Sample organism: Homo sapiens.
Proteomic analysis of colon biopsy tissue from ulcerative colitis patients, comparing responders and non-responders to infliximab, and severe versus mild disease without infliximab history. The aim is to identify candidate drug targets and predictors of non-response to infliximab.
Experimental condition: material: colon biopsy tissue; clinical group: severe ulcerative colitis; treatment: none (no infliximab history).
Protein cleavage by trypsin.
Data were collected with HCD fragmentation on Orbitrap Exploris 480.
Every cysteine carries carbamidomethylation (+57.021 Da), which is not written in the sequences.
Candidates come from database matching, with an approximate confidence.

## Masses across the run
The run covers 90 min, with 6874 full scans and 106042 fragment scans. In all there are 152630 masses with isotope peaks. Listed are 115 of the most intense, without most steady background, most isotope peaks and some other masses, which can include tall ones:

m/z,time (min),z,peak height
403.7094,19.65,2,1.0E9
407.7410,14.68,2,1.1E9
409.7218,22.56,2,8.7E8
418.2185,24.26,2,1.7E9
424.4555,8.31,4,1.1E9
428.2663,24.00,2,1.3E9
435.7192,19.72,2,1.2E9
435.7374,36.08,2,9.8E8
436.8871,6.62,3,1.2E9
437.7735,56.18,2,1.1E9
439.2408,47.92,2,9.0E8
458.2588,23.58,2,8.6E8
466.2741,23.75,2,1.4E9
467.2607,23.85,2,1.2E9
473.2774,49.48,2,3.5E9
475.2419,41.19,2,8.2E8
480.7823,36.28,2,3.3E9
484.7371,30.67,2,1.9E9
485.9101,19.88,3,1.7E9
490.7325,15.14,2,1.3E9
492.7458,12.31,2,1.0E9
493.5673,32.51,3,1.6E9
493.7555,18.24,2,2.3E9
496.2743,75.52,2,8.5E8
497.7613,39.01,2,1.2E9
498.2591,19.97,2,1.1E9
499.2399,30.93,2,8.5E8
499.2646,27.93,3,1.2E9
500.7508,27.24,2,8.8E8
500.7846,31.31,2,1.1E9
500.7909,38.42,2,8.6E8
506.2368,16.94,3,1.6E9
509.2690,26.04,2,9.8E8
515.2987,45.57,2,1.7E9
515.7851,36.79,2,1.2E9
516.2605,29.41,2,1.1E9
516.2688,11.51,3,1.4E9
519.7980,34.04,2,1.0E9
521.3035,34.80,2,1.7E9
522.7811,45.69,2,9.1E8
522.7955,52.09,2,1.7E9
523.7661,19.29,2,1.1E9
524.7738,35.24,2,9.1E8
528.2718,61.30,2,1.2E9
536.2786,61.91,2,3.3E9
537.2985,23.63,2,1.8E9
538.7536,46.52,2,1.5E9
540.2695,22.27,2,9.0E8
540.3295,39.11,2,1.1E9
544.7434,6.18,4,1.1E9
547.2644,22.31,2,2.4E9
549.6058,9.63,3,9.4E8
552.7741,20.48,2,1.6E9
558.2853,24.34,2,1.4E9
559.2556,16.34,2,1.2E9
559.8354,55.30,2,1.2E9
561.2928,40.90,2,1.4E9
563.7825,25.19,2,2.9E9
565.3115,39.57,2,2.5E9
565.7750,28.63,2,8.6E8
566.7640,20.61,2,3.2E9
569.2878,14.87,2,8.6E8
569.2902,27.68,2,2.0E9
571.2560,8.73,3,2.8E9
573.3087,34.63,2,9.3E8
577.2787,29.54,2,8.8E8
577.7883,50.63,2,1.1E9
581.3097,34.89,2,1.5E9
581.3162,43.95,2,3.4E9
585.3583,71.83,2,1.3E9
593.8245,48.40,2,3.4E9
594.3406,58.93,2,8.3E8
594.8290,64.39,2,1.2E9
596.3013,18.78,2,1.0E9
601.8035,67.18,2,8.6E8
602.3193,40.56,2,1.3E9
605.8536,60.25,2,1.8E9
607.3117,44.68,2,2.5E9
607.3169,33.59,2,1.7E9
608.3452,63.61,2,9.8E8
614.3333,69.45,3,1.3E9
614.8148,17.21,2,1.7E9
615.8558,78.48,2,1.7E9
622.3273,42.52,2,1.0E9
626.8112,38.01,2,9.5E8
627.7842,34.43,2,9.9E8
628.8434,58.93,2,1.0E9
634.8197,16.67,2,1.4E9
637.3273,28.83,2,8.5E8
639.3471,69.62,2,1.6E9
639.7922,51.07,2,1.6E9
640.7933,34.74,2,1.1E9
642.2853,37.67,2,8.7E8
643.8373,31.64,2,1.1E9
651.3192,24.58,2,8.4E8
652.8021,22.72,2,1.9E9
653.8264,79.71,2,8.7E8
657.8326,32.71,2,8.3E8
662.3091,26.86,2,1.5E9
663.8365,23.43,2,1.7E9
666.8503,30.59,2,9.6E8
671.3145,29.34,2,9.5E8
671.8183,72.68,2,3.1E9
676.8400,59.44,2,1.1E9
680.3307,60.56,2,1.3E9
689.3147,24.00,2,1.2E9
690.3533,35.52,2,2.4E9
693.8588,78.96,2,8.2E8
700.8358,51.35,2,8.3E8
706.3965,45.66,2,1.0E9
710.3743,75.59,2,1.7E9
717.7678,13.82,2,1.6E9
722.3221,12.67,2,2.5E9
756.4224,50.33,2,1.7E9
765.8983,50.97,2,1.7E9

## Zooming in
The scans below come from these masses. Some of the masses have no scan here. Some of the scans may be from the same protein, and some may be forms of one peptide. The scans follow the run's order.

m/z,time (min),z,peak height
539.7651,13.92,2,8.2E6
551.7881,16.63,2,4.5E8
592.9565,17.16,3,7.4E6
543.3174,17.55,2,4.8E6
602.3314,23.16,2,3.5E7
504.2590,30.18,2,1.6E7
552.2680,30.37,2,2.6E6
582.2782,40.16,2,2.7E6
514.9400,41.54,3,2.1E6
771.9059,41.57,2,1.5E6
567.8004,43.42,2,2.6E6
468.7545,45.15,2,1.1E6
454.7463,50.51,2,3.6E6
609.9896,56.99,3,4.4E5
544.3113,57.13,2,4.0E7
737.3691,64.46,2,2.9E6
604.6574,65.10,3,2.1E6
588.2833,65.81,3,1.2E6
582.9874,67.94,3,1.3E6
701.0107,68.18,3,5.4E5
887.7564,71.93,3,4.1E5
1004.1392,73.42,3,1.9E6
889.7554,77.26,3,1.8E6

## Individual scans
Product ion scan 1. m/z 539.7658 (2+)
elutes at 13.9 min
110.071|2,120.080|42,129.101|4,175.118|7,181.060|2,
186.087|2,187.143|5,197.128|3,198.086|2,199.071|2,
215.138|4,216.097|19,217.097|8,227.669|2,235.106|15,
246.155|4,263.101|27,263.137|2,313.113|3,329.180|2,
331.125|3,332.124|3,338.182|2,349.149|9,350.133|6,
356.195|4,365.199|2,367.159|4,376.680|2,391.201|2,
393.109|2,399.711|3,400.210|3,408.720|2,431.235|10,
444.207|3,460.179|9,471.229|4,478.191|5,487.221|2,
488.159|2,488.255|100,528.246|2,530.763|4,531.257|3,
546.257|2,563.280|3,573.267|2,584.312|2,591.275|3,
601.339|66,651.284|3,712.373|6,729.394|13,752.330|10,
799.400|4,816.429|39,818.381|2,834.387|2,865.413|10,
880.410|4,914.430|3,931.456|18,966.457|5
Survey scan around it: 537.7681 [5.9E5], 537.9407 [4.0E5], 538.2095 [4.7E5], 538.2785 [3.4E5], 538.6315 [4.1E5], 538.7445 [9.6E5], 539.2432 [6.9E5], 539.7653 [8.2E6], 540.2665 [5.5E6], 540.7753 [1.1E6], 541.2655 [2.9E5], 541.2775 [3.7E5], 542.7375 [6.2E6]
What it could be:
- FDSQLGGQAR (confidence 0.99)
Source protein: Cingulin (CGN, Q9P2M7)
Matched peaks: 488.255 = y5; 601.339 = y6; 120.080 = immonium F; 816.429 = y8; 263.101 = b2; 216.097 = SQ internal; 931.456 = y9; 235.106 = a2; 729.394 = y7; 431.235 = y4; 460.179 = b4-H2O; 175.118 = y1; 712.373 = y7-NH3; 350.133 = b3; 478.191 = b4; 799.400 = y8-NH3; 471.229 = y5-NH3; 530.763 = precursor-H2O 2+; 246.155 = y2; 332.124 = b3-H2O; 591.275 = b5; 331.125 = DSQ internal; 444.207 = DSQL internal; 914.430 = y9-NH3; 563.280 = a5; 400.210 = y8-H2O 2+ isotope; 399.711 = y8-H2O 2+; 313.113 = DSQ-H2O internal; 573.267 = b5-H2O; 329.180 = SQL internal; 186.087 = GQ internal; 408.720 = y8 2+; 584.312 = y6-NH3; 198.086 = SQ-H2O internal; 365.199 = y7 2+

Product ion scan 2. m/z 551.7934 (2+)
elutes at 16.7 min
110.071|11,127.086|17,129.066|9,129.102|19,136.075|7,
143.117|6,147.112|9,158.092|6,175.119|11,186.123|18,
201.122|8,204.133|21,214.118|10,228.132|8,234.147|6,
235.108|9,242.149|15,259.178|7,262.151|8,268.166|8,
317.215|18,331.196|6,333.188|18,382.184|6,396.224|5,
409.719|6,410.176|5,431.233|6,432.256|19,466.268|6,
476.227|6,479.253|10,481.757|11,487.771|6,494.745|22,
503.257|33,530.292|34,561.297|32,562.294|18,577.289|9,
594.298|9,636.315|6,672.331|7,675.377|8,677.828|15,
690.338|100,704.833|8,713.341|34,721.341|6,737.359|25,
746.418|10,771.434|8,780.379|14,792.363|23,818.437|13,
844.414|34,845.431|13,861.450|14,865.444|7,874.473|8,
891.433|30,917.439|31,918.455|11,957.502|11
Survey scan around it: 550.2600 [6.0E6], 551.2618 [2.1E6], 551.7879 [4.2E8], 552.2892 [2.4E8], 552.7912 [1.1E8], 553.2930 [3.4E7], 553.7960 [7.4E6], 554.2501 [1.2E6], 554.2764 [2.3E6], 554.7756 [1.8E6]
What it could be:
- GALK(+43.01)EEVASR (confidence 0.85)
Source protein: Cingulin (CGN, Q9P2M7)
Matched peaks: 690.338 = y6; 844.414 = y7-NH3; 561.297 = y5; 432.256 = y4; 333.188 = y3; 242.149 = b3; 861.450 = y7; 957.502 = y8-NH3; 175.119 = y1; 479.253 = y8-NH3 2+; 129.066 = b2; 262.151 = y2; 672.331 = y6-H2O; 487.771 = y8 2+; 158.092 = y1-NH3; 396.224 = b4-NH3

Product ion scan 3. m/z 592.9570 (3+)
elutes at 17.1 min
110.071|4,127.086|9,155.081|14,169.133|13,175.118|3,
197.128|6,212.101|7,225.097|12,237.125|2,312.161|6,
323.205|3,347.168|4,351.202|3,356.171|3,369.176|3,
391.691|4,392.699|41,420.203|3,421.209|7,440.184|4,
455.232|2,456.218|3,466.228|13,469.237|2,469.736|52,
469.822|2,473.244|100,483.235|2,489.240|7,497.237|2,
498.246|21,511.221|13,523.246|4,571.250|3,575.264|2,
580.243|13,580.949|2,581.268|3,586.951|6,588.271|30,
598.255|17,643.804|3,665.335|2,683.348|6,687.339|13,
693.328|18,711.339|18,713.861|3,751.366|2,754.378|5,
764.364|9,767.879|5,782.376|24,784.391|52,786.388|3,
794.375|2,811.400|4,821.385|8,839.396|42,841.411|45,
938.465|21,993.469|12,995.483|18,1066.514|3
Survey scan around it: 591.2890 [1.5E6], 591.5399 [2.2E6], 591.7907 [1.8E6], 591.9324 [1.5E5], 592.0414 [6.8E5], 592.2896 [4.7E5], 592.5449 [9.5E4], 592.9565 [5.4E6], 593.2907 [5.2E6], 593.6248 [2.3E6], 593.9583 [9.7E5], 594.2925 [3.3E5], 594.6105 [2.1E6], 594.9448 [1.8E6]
What it could be:
- SHSQASLAGPGPVDPSNR (confidence 0.99)
Source protein: Cingulin (CGN, Q9P2M7)
Matched peaks: 473.244 = y4; 784.391 = y7; 469.736 = y9 2+; 841.411 = y8; 839.396 = b9; 392.699 = y7 2+; 588.271 = y5; 782.376 = b8; 498.246 = y10 2+; 938.465 = y9; 995.483 = y10; 711.339 = b7; 693.328 = b7-H2O; 598.255 = b6; 155.081 = GP internal; 466.228 = PGPVD internal; 169.133 = PV-CO internal; 511.221 = b5; 687.339 = y6; 580.243 = b6-H2O; 225.097 = b2; 993.469 = b11; 127.086 = GP-CO internal; 764.364 = b8-H2O; 821.385 = b9-H2O; 489.240 = y10-H2O 2+; 212.101 = GPG internal; 421.209 = y8 2+; 197.128 = PV internal; 683.348 = a7; 586.951 = precursor-H2O 3+; 767.879 = y16-H2O 2+; 754.378 = a8; 440.184 = b4; 811.400 = a9; 347.168 = b7-H2O 2+; 391.691 = b8 2+; 110.071 = immonium H; 356.171 = b7 2+; 643.804 = b14-H2O 2+; 456.218 = y4-NH3; 175.118 = y1; 1066.514 = y11; 369.176 = GPVD internal; 420.203 = b9 2+; 351.202 = PGPV internal; 497.237 = b11 2+; 455.232 = y4-H2O; 237.125 = y4 2+

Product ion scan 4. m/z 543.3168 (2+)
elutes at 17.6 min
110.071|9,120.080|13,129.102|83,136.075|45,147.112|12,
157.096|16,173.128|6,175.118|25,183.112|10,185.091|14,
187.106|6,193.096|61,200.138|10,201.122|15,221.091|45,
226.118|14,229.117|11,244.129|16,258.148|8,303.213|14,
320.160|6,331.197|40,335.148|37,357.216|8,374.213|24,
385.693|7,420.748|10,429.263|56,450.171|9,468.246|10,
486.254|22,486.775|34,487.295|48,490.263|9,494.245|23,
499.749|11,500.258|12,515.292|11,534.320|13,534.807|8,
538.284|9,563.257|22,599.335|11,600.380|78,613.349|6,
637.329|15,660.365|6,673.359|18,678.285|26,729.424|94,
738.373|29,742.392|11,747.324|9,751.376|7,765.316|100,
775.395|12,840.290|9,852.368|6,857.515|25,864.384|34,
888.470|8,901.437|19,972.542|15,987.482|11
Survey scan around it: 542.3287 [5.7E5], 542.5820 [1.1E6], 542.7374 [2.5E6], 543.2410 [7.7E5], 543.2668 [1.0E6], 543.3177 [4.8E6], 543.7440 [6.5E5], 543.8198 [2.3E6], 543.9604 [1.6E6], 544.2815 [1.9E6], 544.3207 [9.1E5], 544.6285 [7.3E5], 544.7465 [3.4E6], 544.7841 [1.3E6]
What it could be:
- LDKELLAQR (confidence 0.99)
Source protein: Cingulin (CGN, Q9P2M7)
Matched peaks: 729.424 = y6; 600.380 = y5; 429.263 = y7 2+; 487.295 = y4; 486.775 = y8 2+; 857.515 = y7; 175.118 = y1; 374.213 = y3; 486.254 = b4; 972.542 = y8; 201.122 = a2; 599.335 = b5; 229.117 = b2; 420.748 = y7-NH3 2+; 468.246 = b4-H2O; 534.807 = precursor-NH3 2+
Likely also present: GYVSDIDCR [z=2] - 221.091 = b2; 320.160 = b3; 335.148 = y2; 450.171 = y3; 563.257 = y4; 678.285 = y5; 765.316 = y6; 864.384 = y7

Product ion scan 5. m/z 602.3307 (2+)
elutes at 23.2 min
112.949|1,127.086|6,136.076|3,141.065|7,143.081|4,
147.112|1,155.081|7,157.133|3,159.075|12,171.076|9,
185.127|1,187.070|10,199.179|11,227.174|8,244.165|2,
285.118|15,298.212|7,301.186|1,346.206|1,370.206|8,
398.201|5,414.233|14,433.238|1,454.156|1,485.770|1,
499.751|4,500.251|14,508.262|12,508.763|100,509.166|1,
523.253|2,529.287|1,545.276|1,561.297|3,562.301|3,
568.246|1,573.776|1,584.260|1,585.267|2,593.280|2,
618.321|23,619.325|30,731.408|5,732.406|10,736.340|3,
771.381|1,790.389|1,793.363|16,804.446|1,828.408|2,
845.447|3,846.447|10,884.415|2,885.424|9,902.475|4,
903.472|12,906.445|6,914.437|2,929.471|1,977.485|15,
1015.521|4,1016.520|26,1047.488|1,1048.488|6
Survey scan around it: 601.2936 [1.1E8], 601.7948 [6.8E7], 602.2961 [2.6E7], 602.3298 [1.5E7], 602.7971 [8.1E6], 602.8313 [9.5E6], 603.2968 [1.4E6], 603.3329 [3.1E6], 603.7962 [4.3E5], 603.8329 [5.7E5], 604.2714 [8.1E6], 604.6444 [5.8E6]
What it could be:
- LIAIGSSESAQK (confidence 0.90)
Source protein: N(G),N(G)-dimethylarginine dimethylaminohydrolase 1 (DDAH1, O94760)
Matched peaks: 793.363 = y8; 977.485 = y10; 199.179 = a2; 227.174 = b2; 298.212 = b3; 906.445 = y9; 736.340 = y7; 433.238 = y4; 346.206 = y3; 147.112 = y1

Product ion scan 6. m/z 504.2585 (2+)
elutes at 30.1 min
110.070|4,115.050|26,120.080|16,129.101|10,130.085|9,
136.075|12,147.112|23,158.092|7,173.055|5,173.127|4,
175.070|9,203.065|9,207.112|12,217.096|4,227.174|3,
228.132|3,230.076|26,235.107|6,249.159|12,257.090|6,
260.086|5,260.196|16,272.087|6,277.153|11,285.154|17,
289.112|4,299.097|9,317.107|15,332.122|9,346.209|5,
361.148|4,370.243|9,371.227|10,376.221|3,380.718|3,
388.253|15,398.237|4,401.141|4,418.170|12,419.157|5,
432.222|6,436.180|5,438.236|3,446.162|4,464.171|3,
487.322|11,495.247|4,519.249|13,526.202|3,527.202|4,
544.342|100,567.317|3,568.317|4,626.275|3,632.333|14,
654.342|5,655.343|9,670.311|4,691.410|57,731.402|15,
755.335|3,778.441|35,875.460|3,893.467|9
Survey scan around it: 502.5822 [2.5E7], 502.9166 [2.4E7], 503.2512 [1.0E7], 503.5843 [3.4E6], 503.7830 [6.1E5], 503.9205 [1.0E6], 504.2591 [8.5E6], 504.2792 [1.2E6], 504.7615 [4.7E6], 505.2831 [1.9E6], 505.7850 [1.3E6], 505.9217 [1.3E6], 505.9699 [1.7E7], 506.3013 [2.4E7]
What it could be:
- GGDSFGVQIK (confidence 0.99)
Source protein: Cingulin (CGN, Q9P2M7)
Matched peaks: 544.342 = y5; 691.410 = y6; 778.441 = y7; 115.050 = b2; 230.076 = b3; 147.112 = y1; 285.154 = GVQ internal; 120.080 = immonium F; 260.196 = y2; 317.107 = b4; 388.253 = y3; 207.112 = SF-CO internal; 487.322 = y4; 371.227 = y3-NH3; 129.101 = y1-H2O; 203.065 = DS internal; 130.085 = y1-NH3; 299.097 = b4-H2O; 175.070 = DS-CO internal; 370.243 = y3-H2O; 893.467 = y8; 432.222 = FGVQ internal; 235.107 = SF internal; 346.209 = y6 2+; 173.055 = GD internal; 436.180 = a5; 260.086 = GDS internal; 217.096 = SF-H2O internal; 289.112 = a4; 398.237 = GVQI internal; 446.162 = b5-H2O; 464.171 = b5; 438.236 = y8-H2O 2+; 228.132 = VQ internal; 380.718 = y7-H2O 2+; 875.460 = y8-H2O

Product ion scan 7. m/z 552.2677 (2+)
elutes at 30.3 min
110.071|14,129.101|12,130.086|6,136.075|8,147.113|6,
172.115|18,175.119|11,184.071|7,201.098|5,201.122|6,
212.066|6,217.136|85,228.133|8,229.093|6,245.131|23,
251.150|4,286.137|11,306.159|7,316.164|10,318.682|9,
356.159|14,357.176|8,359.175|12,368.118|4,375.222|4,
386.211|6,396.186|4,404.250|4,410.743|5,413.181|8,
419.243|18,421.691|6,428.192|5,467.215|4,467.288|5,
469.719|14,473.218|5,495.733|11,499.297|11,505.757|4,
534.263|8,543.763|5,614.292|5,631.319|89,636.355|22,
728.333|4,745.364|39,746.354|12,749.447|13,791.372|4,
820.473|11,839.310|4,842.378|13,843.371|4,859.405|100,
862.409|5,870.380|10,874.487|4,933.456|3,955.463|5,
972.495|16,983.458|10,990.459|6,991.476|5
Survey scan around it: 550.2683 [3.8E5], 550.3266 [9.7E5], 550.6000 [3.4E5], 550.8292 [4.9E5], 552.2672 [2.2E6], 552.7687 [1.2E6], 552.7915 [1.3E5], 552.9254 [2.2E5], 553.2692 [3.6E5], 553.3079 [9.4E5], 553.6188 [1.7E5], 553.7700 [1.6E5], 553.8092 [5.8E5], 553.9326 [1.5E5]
What it could be:
- MLNNPDIMR (confidence 0.99)
Source protein: Ubiquilin-1 (UBQLN1, Q9UMX0)
Matched peaks: 859.405 = y7; 631.319 = y5; 217.136 = a2; 745.364 = y6; 245.131 = b2; 419.243 = y3; 972.495 = y8; 842.378 = y7-NH3; 359.175 = b3; 175.119 = y1; 316.164 = y5 2+; 228.133 = LN internal; 534.263 = y4; 306.159 = y2; 229.093 = NN internal; 421.691 = y7-NH3 2+; 473.218 = b4; 955.463 = y8-NH3; 201.098 = NN-CO internal; 543.763 = precursor-NH3 2+; 614.292 = y5-NH3; 728.333 = y6-NH3

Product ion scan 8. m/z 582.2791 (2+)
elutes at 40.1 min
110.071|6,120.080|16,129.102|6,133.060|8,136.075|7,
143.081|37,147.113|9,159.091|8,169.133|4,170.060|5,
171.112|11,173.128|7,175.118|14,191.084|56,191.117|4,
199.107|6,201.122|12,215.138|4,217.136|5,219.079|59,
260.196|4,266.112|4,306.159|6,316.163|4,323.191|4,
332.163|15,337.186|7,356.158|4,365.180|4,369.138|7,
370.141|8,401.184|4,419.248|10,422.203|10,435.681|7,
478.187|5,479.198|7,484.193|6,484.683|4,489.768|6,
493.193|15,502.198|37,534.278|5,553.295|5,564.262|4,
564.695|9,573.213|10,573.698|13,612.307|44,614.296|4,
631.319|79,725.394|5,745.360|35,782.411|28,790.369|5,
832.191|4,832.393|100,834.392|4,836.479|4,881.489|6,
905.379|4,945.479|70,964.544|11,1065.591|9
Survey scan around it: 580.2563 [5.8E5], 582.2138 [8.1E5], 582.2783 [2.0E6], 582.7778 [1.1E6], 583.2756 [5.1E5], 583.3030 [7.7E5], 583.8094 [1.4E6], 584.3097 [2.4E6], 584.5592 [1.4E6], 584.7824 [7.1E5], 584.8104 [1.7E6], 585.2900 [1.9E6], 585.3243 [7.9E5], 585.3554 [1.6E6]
What it could be:
- SMLSNPDLMR (confidence 0.99)
Source protein: Ubiquilin-1 (UBQLN1, Q9UMX0) (or a close relative)
Matched peaks: 832.393 = y7; 631.319 = y5; 945.479 = y8; 219.079 = b2; 191.084 = a2; 745.360 = y6; 332.163 = b3; 175.118 = y1; 201.122 = LS internal; 173.128 = LS-CO internal; 306.159 = y2; 316.163 = y5 2+; 614.296 = y5-NH3; 401.184 = b4-H2O

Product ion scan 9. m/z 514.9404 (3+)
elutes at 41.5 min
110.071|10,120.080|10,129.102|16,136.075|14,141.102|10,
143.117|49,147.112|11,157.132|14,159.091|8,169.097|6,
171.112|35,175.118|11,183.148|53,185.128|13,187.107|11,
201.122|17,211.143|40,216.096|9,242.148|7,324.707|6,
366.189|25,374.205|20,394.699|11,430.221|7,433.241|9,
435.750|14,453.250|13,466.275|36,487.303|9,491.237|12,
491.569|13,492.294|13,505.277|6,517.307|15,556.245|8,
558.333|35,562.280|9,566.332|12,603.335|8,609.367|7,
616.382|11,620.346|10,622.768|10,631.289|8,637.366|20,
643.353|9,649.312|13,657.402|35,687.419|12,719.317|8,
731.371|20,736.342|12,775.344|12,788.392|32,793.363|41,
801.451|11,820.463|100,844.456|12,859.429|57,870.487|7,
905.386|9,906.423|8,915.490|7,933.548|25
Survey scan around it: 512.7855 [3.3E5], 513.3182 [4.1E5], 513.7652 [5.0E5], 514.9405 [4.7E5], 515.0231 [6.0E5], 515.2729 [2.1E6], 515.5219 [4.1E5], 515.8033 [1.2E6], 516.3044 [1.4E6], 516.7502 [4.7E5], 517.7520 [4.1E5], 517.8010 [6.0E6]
Compared with scan 5, the neutral mass is about 339.15 Da heavier. The peaks in common include scan 5's y1, y4, y7 and y8. Moved by the same mass: that scan's b2 to 566.332 (b6 here), b3 to 637.366 (b7 here).
What it could be:
- AGPNLIAIGSSESAQK (confidence 0.99)
Source protein: N(G),N(G)-dimethylarginine dimethylaminohydrolase 1 (DDAH1, O94760)
Matched peaks: 793.363 = y8; 637.366 = b7; 129.102 = y1-H2O; 649.312 = y6; 453.250 = b5; 566.332 = b6; 775.344 = y8-H2O; 736.342 = y7; 147.112 = y1; 620.346 = b7-NH3; 433.241 = y4; 562.280 = y5; 719.317 = y7-NH3; 631.289 = y6-H2O; 609.367 = a7

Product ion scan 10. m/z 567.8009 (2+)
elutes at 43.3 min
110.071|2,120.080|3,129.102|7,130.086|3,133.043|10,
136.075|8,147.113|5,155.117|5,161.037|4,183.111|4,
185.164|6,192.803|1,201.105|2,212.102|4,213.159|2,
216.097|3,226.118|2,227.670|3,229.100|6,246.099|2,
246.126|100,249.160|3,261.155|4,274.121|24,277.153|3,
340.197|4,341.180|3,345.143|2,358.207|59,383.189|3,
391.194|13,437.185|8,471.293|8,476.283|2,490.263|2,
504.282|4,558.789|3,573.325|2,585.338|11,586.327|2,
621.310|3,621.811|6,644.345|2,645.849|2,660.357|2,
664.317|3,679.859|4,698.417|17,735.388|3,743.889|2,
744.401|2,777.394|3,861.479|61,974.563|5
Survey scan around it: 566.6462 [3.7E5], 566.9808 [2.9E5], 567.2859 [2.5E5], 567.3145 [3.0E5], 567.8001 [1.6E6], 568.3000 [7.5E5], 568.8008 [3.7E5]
What it could be:
- CIYLNIPNK (confidence 0.99)
Source protein: N(G),N(G)-dimethylarginine dimethylaminohydrolase 1 (DDAH1, O94760)
Matched peaks: 246.126 = a2; 861.479 = y7; 358.207 = y3; 274.121 = b2; 698.417 = y6; 391.194 = YLN internal; 585.338 = y5; 133.043 = a1; 136.075 = immonium Y; 437.185 = b3; 471.293 = y4; 129.102 = y1-H2O; 147.113 = y1; 974.563 = y8; 212.102 = PN internal; 261.155 = y2; 340.197 = y3-H2O; 504.282 = IYLN internal; 664.317 = b5; 130.086 = y1-NH3; 249.160 = IY-CO internal; 341.180 = y3-NH3; 277.153 = IY internal; 777.394 = b6

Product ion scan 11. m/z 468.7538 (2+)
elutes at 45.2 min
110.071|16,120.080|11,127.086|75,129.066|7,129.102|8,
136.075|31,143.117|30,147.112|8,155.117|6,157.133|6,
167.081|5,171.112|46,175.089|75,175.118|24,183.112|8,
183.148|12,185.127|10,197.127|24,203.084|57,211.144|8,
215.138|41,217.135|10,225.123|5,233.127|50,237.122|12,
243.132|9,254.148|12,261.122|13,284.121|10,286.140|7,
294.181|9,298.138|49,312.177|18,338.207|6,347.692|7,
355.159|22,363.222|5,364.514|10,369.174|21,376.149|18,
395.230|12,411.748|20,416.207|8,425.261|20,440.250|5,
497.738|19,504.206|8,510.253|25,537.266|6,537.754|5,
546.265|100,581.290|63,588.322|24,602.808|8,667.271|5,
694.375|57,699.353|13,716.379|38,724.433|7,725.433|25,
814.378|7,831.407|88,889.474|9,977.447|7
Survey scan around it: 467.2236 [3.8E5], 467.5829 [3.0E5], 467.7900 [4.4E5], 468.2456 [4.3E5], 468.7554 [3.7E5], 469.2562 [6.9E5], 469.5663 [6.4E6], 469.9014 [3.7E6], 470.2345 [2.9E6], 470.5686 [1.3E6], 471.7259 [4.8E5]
What it could be:
- EILADTFK (confidence 0.99)
Source protein: N(G),N(G)-dimethylarginine dimethylaminohydrolase 1 (DDAH1, O94760)
Matched peaks: 581.290 = y5; 694.375 = y6; 215.138 = a2; 510.253 = y4; 395.230 = y3; 120.080 = immonium F; 294.181 = y2; 243.132 = b2; 147.112 = y1; 129.102 = y1-H2O; 347.692 = y6 2+; 338.207 = b3-H2O; 225.123 = b2-H2O

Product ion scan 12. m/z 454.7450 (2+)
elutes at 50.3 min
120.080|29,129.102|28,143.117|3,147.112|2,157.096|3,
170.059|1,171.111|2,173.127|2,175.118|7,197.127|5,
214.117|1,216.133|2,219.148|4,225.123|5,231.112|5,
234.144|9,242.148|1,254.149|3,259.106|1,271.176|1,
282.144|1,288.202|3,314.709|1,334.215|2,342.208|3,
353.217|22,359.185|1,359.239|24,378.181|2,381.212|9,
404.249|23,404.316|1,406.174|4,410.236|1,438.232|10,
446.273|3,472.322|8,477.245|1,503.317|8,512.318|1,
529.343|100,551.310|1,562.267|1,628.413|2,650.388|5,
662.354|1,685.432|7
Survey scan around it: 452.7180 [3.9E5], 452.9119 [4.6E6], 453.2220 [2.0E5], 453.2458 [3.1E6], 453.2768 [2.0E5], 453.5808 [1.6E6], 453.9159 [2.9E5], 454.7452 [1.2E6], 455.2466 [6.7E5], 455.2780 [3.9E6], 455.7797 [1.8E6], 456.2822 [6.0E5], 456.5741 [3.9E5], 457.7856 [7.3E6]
What it could be:
- (-18.01)-EFFVGLSK (confidence 0.75)
Source protein: N(G),N(G)-dimethylarginine dimethylaminohydrolase 1 (DDAH1, O94760) (or a close relative), if the peptide is right
Matched peaks: 120.080 = immonium F; 129.102 = y1-H2O; 404.249 = y4; 234.144 = y2; 503.317 = y5; 231.112 = a2; 650.388 = y6; 406.174 = b3; 147.112 = y1; 216.133 = y2-H2O; 378.181 = a3; 259.106 = b2; 562.267 = b5

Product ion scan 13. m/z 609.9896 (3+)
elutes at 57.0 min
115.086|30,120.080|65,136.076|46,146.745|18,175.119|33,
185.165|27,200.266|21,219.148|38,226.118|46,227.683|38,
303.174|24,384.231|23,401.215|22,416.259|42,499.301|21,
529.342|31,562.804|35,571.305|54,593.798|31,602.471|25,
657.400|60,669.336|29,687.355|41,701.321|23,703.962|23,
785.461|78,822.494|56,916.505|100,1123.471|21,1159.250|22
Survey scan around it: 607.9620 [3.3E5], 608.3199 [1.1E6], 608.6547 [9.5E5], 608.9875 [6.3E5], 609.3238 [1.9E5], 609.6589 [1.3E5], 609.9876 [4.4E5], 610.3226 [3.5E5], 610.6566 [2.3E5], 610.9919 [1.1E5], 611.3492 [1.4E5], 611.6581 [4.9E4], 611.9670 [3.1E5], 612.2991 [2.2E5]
What it could be:
- QLIM(+15.99)ANPQMQQLIQR (confidence 0.99)
Source protein: Ubiquilin-1 (UBQLN1, Q9UMX0) (or a close relative)
Matched peaks: 916.505 = y7; 785.461 = y6; 657.400 = y5; 571.305 = y9 2+; 226.118 = PQ internal; 416.259 = y3; 687.355 = b6; 562.804 = y9-NH3 2+; 175.119 = y1; 529.342 = y4; 669.336 = b6-H2O; 303.174 = y2

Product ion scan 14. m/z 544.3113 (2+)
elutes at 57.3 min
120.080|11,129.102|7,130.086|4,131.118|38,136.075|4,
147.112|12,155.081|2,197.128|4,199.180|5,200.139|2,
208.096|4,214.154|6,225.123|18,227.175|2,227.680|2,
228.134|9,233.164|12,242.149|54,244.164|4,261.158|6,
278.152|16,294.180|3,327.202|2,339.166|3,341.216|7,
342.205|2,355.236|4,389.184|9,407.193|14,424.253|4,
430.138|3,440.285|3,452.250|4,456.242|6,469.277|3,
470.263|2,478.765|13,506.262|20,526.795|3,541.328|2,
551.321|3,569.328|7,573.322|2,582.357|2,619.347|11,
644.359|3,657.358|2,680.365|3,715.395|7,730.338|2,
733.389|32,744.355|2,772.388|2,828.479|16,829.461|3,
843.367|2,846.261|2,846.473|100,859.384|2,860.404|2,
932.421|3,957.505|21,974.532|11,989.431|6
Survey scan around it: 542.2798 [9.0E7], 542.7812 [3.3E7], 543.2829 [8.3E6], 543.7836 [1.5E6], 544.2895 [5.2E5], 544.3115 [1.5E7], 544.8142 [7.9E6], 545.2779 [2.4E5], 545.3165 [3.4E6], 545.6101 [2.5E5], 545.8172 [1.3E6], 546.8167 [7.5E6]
What it could be:
- LQLNIVEMK (confidence 0.99)
Source protein: N(G),N(G)-dimethylarginine dimethylaminohydrolase 1 (DDAH1, O94760)
Matched peaks: 846.473 = y7; 242.149 = b2; 733.389 = y6; 957.505 = y8-NH3; 506.262 = y4; 225.123 = b2-NH3; 278.152 = y2; 407.193 = y3; 478.765 = y8-H2O 2+; 147.112 = y1; 974.532 = y8; 619.347 = y5; 228.134 = LN internal; 389.184 = y3-H2O; 341.216 = LNI internal; 129.102 = y1-H2O; 214.154 = a2; 456.242 = NIVE internal; 130.086 = y1-NH3; 355.236 = b3; 452.250 = b4-NH3; 440.285 = LNIV internal; 469.277 = b4; 327.202 = NIV internal; 200.139 = LN-CO internal; 582.357 = b5

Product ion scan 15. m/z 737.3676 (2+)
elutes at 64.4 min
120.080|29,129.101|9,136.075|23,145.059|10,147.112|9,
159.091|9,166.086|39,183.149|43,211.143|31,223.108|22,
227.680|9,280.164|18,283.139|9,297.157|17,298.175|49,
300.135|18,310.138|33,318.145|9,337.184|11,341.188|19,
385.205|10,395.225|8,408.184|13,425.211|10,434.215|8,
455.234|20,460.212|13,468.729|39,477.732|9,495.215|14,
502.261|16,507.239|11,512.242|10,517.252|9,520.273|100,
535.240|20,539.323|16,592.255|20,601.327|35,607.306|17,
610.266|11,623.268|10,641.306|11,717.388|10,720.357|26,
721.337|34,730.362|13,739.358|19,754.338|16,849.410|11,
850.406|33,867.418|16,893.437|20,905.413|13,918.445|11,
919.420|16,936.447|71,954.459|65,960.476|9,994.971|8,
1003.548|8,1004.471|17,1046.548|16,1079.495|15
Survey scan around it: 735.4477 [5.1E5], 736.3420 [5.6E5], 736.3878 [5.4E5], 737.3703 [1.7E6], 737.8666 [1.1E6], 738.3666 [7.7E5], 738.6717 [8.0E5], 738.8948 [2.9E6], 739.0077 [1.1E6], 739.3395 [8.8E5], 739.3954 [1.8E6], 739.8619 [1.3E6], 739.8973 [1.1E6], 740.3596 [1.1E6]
What it could be:
- QPAQSQNLSPLSGF (confidence 0.99)
Source protein: Cingulin (CGN, Q9P2M7)
Matched peaks: 520.273 = y5; 936.447 = b9-H2O; 954.459 = b9; 298.175 = LSP internal; 183.149 = PL-CO internal; 166.086 = y1; 850.406 = b8-NH3; 310.138 = y3; 211.143 = PL internal; 120.080 = immonium F; 223.108 = y2; 280.164 = LSP-H2O internal; 297.157 = b3; 607.306 = y6; 502.261 = y5-H2O; 867.418 = b8; 754.338 = b7; 495.215 = b5-NH3; 408.184 = b4-NH3; 849.410 = b8-H2O; 512.242 = b5; 425.211 = b4; 385.205 = SPLS internal; 145.059 = SG internal; 623.268 = b6-NH3

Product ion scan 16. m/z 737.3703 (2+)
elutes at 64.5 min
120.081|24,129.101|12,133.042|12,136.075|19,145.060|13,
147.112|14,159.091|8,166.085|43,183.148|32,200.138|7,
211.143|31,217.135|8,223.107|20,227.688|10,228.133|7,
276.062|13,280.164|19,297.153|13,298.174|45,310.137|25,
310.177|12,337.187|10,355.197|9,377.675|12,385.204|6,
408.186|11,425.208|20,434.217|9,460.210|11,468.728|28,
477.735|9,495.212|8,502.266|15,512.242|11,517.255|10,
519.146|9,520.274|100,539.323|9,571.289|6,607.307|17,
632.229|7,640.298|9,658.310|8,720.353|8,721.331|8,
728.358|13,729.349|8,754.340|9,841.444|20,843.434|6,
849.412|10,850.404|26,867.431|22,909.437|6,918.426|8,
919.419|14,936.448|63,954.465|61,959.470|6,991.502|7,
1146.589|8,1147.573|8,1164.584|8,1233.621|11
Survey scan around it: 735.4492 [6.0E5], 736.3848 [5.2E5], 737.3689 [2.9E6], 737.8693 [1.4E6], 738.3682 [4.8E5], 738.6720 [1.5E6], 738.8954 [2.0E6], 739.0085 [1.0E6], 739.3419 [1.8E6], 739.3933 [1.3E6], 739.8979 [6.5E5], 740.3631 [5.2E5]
The same precursor as scan 15 and at about the same time. The peaks in common include that scan's b7, b8, b9, y1, y2, y3, y5 and y6.
What it could be:
- QPAQSQNLSPLSGF (confidence 0.99)
Source protein: Cingulin (CGN, Q9P2M7)
Matched peaks: 520.274 = y5; 936.448 = b9-H2O; 954.465 = b9; 298.174 = LSP internal; 166.085 = y1; 183.148 = PL-CO internal; 211.143 = PL internal; 850.404 = b8-NH3; 310.137 = y3; 120.081 = immonium F; 867.431 = b8; 223.107 = y2; 425.208 = b4; 280.164 = LSP-H2O internal; 607.307 = y6; 502.266 = y5-H2O; 728.358 = precursor-H2O 2+; 145.060 = SG internal; 297.153 = b3; 408.186 = b4-NH3; 512.242 = b5; 1233.621 = b12-H2O; 849.412 = b8-H2O; 355.197 = PLSG internal; 640.298 = b6; 754.340 = b7; 1164.584 = b11; 1146.589 = b11-H2O; 495.212 = b5-NH3; 1147.573 = b11-NH3; 200.138 = NL-CO internal; 228.133 = NL internal; 385.204 = SPLS internal

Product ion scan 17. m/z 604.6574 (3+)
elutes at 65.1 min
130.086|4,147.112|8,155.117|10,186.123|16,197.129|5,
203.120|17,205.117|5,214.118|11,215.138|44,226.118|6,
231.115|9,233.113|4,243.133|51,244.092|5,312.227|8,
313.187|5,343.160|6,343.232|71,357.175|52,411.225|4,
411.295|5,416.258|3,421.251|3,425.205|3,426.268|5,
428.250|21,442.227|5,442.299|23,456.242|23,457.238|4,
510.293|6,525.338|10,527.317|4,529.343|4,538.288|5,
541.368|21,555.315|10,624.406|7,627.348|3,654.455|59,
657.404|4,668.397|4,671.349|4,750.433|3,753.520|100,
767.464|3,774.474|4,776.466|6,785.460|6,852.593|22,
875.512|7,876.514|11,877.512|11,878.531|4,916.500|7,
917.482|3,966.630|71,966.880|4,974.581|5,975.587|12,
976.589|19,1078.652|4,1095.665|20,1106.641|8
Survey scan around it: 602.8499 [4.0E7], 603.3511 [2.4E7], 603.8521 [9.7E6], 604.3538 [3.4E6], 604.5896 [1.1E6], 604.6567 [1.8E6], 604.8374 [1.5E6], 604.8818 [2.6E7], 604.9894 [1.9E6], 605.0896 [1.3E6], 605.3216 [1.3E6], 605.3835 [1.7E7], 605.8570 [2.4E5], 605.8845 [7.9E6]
Relative to scan 13, the neutral mass is about 16.00 Da lighter. Shared peaks include scan 13's y3, y4, y5, y6 and y7. Moved by the same mass: that scan's b6 to 671.349.
What it could be:
- QLIMANPQMQQLIQR (confidence 0.90)
Source protein: Ubiquilin-1 (UBQLN1, Q9UMX0) (or a close relative)
Matched peaks: 916.500 = y7; 785.460 = y6; 657.404 = y5; 529.343 = y4; 671.349 = b6; 416.258 = y3
Likely also present: IENVVLVVPVK [z=2] - 147.112 = y1; 243.133 = b2; 343.232 = y3; 357.175 = b3; 442.299 = y4; 456.242 = b4; 541.368 = y5; 555.315 = b5; 654.455 = y6; 668.397 = b6; 753.520 = y7; 767.464 = b7; 852.593 = y8; 966.630 = y9; 1095.665 = y10

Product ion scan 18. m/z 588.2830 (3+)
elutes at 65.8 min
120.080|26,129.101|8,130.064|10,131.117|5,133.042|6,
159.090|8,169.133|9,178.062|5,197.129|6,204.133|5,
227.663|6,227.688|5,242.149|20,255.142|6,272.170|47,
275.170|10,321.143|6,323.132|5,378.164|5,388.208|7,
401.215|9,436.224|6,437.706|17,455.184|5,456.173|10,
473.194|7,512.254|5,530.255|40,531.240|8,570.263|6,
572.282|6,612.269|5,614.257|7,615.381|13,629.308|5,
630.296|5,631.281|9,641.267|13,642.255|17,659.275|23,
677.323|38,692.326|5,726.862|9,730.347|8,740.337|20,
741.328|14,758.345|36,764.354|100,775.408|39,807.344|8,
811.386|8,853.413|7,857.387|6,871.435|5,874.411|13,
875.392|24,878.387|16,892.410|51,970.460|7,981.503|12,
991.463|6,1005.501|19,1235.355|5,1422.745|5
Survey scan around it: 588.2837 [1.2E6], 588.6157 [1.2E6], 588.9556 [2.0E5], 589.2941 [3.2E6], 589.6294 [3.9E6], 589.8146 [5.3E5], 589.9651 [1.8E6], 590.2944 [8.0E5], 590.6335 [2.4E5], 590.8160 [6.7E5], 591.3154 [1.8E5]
What it could be:
- QTQDWVLQSFEEPR (confidence 0.99)
Source protein: Cingulin (CGN, Q9P2M7)
Matched peaks: 764.354 = y6; 892.410 = y7; 272.170 = y2; 530.255 = y4; 677.323 = y5; 758.345 = b6; 120.080 = immonium F; 875.392 = y7-NH3; 659.275 = b5; 242.149 = LQ internal; 740.337 = b6-H2O; 1005.501 = y8; 437.706 = y7-H2O 2+; 642.255 = b5-NH3; 874.411 = y7-H2O; 641.267 = b5-H2O; 456.173 = b4-NH3; 401.215 = y3; 631.281 = a5; 730.347 = a6; 159.090 = immonium W; 853.413 = b7-H2O; 473.194 = b4; 255.142 = y2-NH3; 871.435 = b7; 455.184 = b4-H2O

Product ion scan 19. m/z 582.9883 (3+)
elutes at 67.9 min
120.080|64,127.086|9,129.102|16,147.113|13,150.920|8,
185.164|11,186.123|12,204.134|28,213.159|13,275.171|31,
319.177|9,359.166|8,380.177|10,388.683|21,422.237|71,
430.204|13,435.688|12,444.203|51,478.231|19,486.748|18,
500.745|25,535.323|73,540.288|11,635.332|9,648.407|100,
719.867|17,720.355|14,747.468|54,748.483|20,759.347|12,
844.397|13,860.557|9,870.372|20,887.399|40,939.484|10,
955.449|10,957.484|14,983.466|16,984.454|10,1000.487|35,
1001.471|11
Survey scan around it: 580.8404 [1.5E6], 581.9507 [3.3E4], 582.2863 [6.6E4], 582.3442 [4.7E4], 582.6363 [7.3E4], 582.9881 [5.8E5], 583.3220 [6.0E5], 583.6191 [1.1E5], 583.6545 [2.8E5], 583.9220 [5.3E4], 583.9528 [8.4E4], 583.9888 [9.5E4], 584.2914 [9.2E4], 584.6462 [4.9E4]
What it could be:
- FK(+43.01)SHTDQLVLIFAGK (confidence 0.85)
- (+43.01)-FKSHTDQLVLIFAGK (confidence 0.05)
Source protein: Ubiquilin-1 (UBQLN1, Q9UMX0)
Matched peaks for the first candidate: 648.407 = y6; 535.323 = y5; 422.237 = y4; 120.080 = immonium F; 747.468 = y7; 444.203 = b7 2+; 887.399 = b7; 1000.487 = b8; 275.171 = y3; 204.134 = y2; 500.745 = b8 2+; 870.372 = b7-NH3; 129.102 = y1-H2O; 983.466 = b8-NH3; 147.113 = y1; 213.159 = LV internal; 435.688 = b7-NH3 2+; 186.123 = y2-H2O; 759.347 = b6; 185.164 = LV-CO internal; 380.177 = b6 2+; 860.557 = y8; 319.177 = b2

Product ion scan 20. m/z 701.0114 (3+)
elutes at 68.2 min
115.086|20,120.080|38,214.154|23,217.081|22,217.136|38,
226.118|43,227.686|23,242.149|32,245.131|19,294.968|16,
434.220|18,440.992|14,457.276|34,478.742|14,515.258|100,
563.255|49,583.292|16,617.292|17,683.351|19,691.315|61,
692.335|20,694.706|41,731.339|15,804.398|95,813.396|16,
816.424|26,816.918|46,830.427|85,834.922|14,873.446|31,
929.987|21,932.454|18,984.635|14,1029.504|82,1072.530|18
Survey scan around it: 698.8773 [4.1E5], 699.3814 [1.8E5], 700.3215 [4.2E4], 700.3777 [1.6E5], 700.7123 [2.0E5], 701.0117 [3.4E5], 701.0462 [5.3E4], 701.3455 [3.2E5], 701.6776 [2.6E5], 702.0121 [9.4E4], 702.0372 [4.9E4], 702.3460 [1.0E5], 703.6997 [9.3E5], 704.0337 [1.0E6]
What it could be:
- MLNNPLFAGNPQLQEQMR (confidence 0.99)
Source protein: Ubiquilin-1 (UBQLN1, Q9UMX0)
Matched peaks: 515.258 = y8 2+; 804.398 = y6; 830.427 = b7; 1029.504 = y8; 691.315 = y5; 563.255 = y4; 226.118 = PQ internal; 120.080 = immonium F; 217.136 = a2; 242.149 = QL internal; 214.154 = QL-CO internal; 245.131 = b2; 683.351 = b6; 1072.530 = b10; 932.454 = y7; 434.220 = y3; 813.396 = b7-NH3

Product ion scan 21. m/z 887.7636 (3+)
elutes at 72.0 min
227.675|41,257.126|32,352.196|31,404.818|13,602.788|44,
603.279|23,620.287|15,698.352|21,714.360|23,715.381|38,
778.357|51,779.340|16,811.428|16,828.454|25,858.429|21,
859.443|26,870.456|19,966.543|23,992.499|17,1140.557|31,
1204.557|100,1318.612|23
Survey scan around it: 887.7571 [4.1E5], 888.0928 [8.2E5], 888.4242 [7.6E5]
What it could be:
- QQLPTFLQQMQNPDTLSAM(+15.99)SNPR (confidence 0.90)
Source protein: Ubiquilin-1 (UBQLN1, Q9UMX0)
Matched peaks: 1204.557 = y11; 778.357 = y7; 602.788 = y11 2+; 715.381 = b6; 257.126 = b2; 352.196 = b3-H2O; 1318.612 = y12; 714.360 = y7-CH4SO; 698.352 = b6-NH3; 620.287 = y5

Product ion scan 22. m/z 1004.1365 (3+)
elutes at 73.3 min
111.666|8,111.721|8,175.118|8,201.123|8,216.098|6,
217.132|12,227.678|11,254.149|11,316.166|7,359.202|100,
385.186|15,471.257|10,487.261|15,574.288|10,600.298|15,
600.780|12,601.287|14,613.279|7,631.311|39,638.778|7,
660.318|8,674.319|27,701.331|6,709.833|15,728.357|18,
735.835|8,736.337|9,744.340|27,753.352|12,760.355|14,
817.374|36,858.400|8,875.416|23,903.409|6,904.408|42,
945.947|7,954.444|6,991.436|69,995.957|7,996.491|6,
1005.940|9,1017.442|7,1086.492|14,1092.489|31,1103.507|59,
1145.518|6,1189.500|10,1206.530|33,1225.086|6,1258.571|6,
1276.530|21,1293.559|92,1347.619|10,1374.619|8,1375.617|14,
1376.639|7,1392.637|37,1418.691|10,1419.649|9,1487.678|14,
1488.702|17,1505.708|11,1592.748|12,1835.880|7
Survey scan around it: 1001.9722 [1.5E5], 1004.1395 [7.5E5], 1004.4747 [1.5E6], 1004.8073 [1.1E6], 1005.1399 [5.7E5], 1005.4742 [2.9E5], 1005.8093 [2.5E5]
What it could be:
- LSAAQEQFGGNPFASLVSNTSSGEGSQPSR (confidence 0.99)
Source protein: Ubiquilin-1 (UBQLN1, Q9UMX0)
Matched peaks: 359.202 = y3; 1293.559 = y13; 991.436 = y10; 1103.507 = b11; 904.408 = y9; 631.311 = y6; 1392.637 = y14; 817.374 = y8; 1206.530 = y12; 1092.489 = y11; 875.416 = b8; 1276.530 = y13-NH3; 728.357 = b7; 600.298 = b6; 487.261 = y4; 1487.678 = b15-H2O; 1086.492 = b11-NH3; 1375.617 = y14-NH3; 760.355 = y7; 753.352 = y15 2+; 1592.748 = y16; 254.149 = b3-H2O; 1505.708 = b15; 1347.619 = b13; 1189.500 = y12-NH3; 1418.691 = b14; 471.257 = b5; 574.288 = y5; 175.118 = y1; 201.123 = b2; 858.400 = b8-NH3; 1374.619 = y14-H2O; 316.166 = y6 2+; 945.947 = y19-NH3 2+; 638.778 = y13-NH3 2+; 954.444 = y19 2+; 216.098 = NT internal

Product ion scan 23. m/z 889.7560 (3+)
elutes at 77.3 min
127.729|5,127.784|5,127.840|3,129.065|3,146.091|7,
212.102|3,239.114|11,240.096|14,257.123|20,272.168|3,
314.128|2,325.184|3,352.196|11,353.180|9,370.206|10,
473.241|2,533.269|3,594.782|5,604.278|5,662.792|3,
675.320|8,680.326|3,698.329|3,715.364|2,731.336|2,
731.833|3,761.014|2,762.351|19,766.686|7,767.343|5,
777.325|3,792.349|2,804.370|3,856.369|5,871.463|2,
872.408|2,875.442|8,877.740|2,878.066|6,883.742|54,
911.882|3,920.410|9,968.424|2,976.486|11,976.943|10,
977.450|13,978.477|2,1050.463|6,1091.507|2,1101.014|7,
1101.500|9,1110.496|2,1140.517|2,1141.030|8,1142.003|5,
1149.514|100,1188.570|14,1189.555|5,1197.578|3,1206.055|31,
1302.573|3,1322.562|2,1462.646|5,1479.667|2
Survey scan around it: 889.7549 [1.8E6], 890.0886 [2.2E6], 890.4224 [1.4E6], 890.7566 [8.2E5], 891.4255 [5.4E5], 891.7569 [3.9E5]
What it could be: unknown

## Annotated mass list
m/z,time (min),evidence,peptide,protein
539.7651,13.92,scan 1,FDSQLGGQAR,CGN
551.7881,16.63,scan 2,GALK(+43.01)EEVASR,CGN
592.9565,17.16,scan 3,SHSQASLAGPGPVDPSNR,CGN
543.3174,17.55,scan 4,LDKELLAQR,CGN
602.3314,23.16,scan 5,LIAIGSSESAQK,DDAH1
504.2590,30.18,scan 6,GGDSFGVQIK,CGN
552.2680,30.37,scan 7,MLNNPDIMR,UBQLN1
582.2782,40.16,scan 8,SMLSNPDLMR,UBQLN1 (or a close relative)
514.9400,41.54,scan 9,AGPNLIAIGSSESAQK,DDAH1
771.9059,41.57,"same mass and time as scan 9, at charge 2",AGPNLIAIGSSESAQK,DDAH1
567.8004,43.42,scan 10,CIYLNIPNK,DDAH1
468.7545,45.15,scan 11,EILADTFK,DDAH1
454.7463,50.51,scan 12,(-18.01)-EFFVGLSK (uncertain),"DDAH1 (or a close relative), if the peptide is right"
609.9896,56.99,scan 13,QLIM(+15.99)ANPQMQQLIQR,UBQLN1 (or a close relative)
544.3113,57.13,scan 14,LQLNIVEMK,DDAH1
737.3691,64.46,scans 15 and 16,QPAQSQNLSPLSGF,CGN
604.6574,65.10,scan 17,QLIMANPQMQQLIQR,UBQLN1 (or a close relative)
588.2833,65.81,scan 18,QTQDWVLQSFEEPR,CGN
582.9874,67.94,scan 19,FK(+43.01)SHTDQLVLIFAGK (site uncertain),UBQLN1
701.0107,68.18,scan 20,MLNNPLFAGNPQLQEQMR,UBQLN1
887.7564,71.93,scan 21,QQLPTFLQQMQNPDTLSAM(+15.99)SNPR,UBQLN1
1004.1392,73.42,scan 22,LSAAQEQFGGNPFASLVSNTSSGEGSQPSR,UBQLN1
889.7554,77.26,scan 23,unlabelled,-

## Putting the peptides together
- Scans 1, 2, 3, 4, 6, 15, 16 and 18: 7 peptides of Cingulin (CGN, Q9P2M7). These scans cover residues 74-83, 135-152, 185-194, 250-263, 268-281, 502-511 and 934-942 of its 1203 residues.
- Scans 5, 9, 10, 11 and 14: 5 peptides of N(G),N(G)-dimethylarginine dimethylaminohydrolase 1 (DDAH1, O94760). These scans cover residues 112-120, 152-159, 181-196 and 222-230 of its 285 residues. Scan 12 may belong here too.
- Scans 7, 8, 13, 17, 19, 20, 21 and 22: 7 peptides of Ubiquilin-1 (UBQLN1, Q9UMX0). These scans cover residues 69-83, 197-221, 228-236, 284-313 and 418-458 of its 589 residues. 2 of the peptides could also come from a close relative.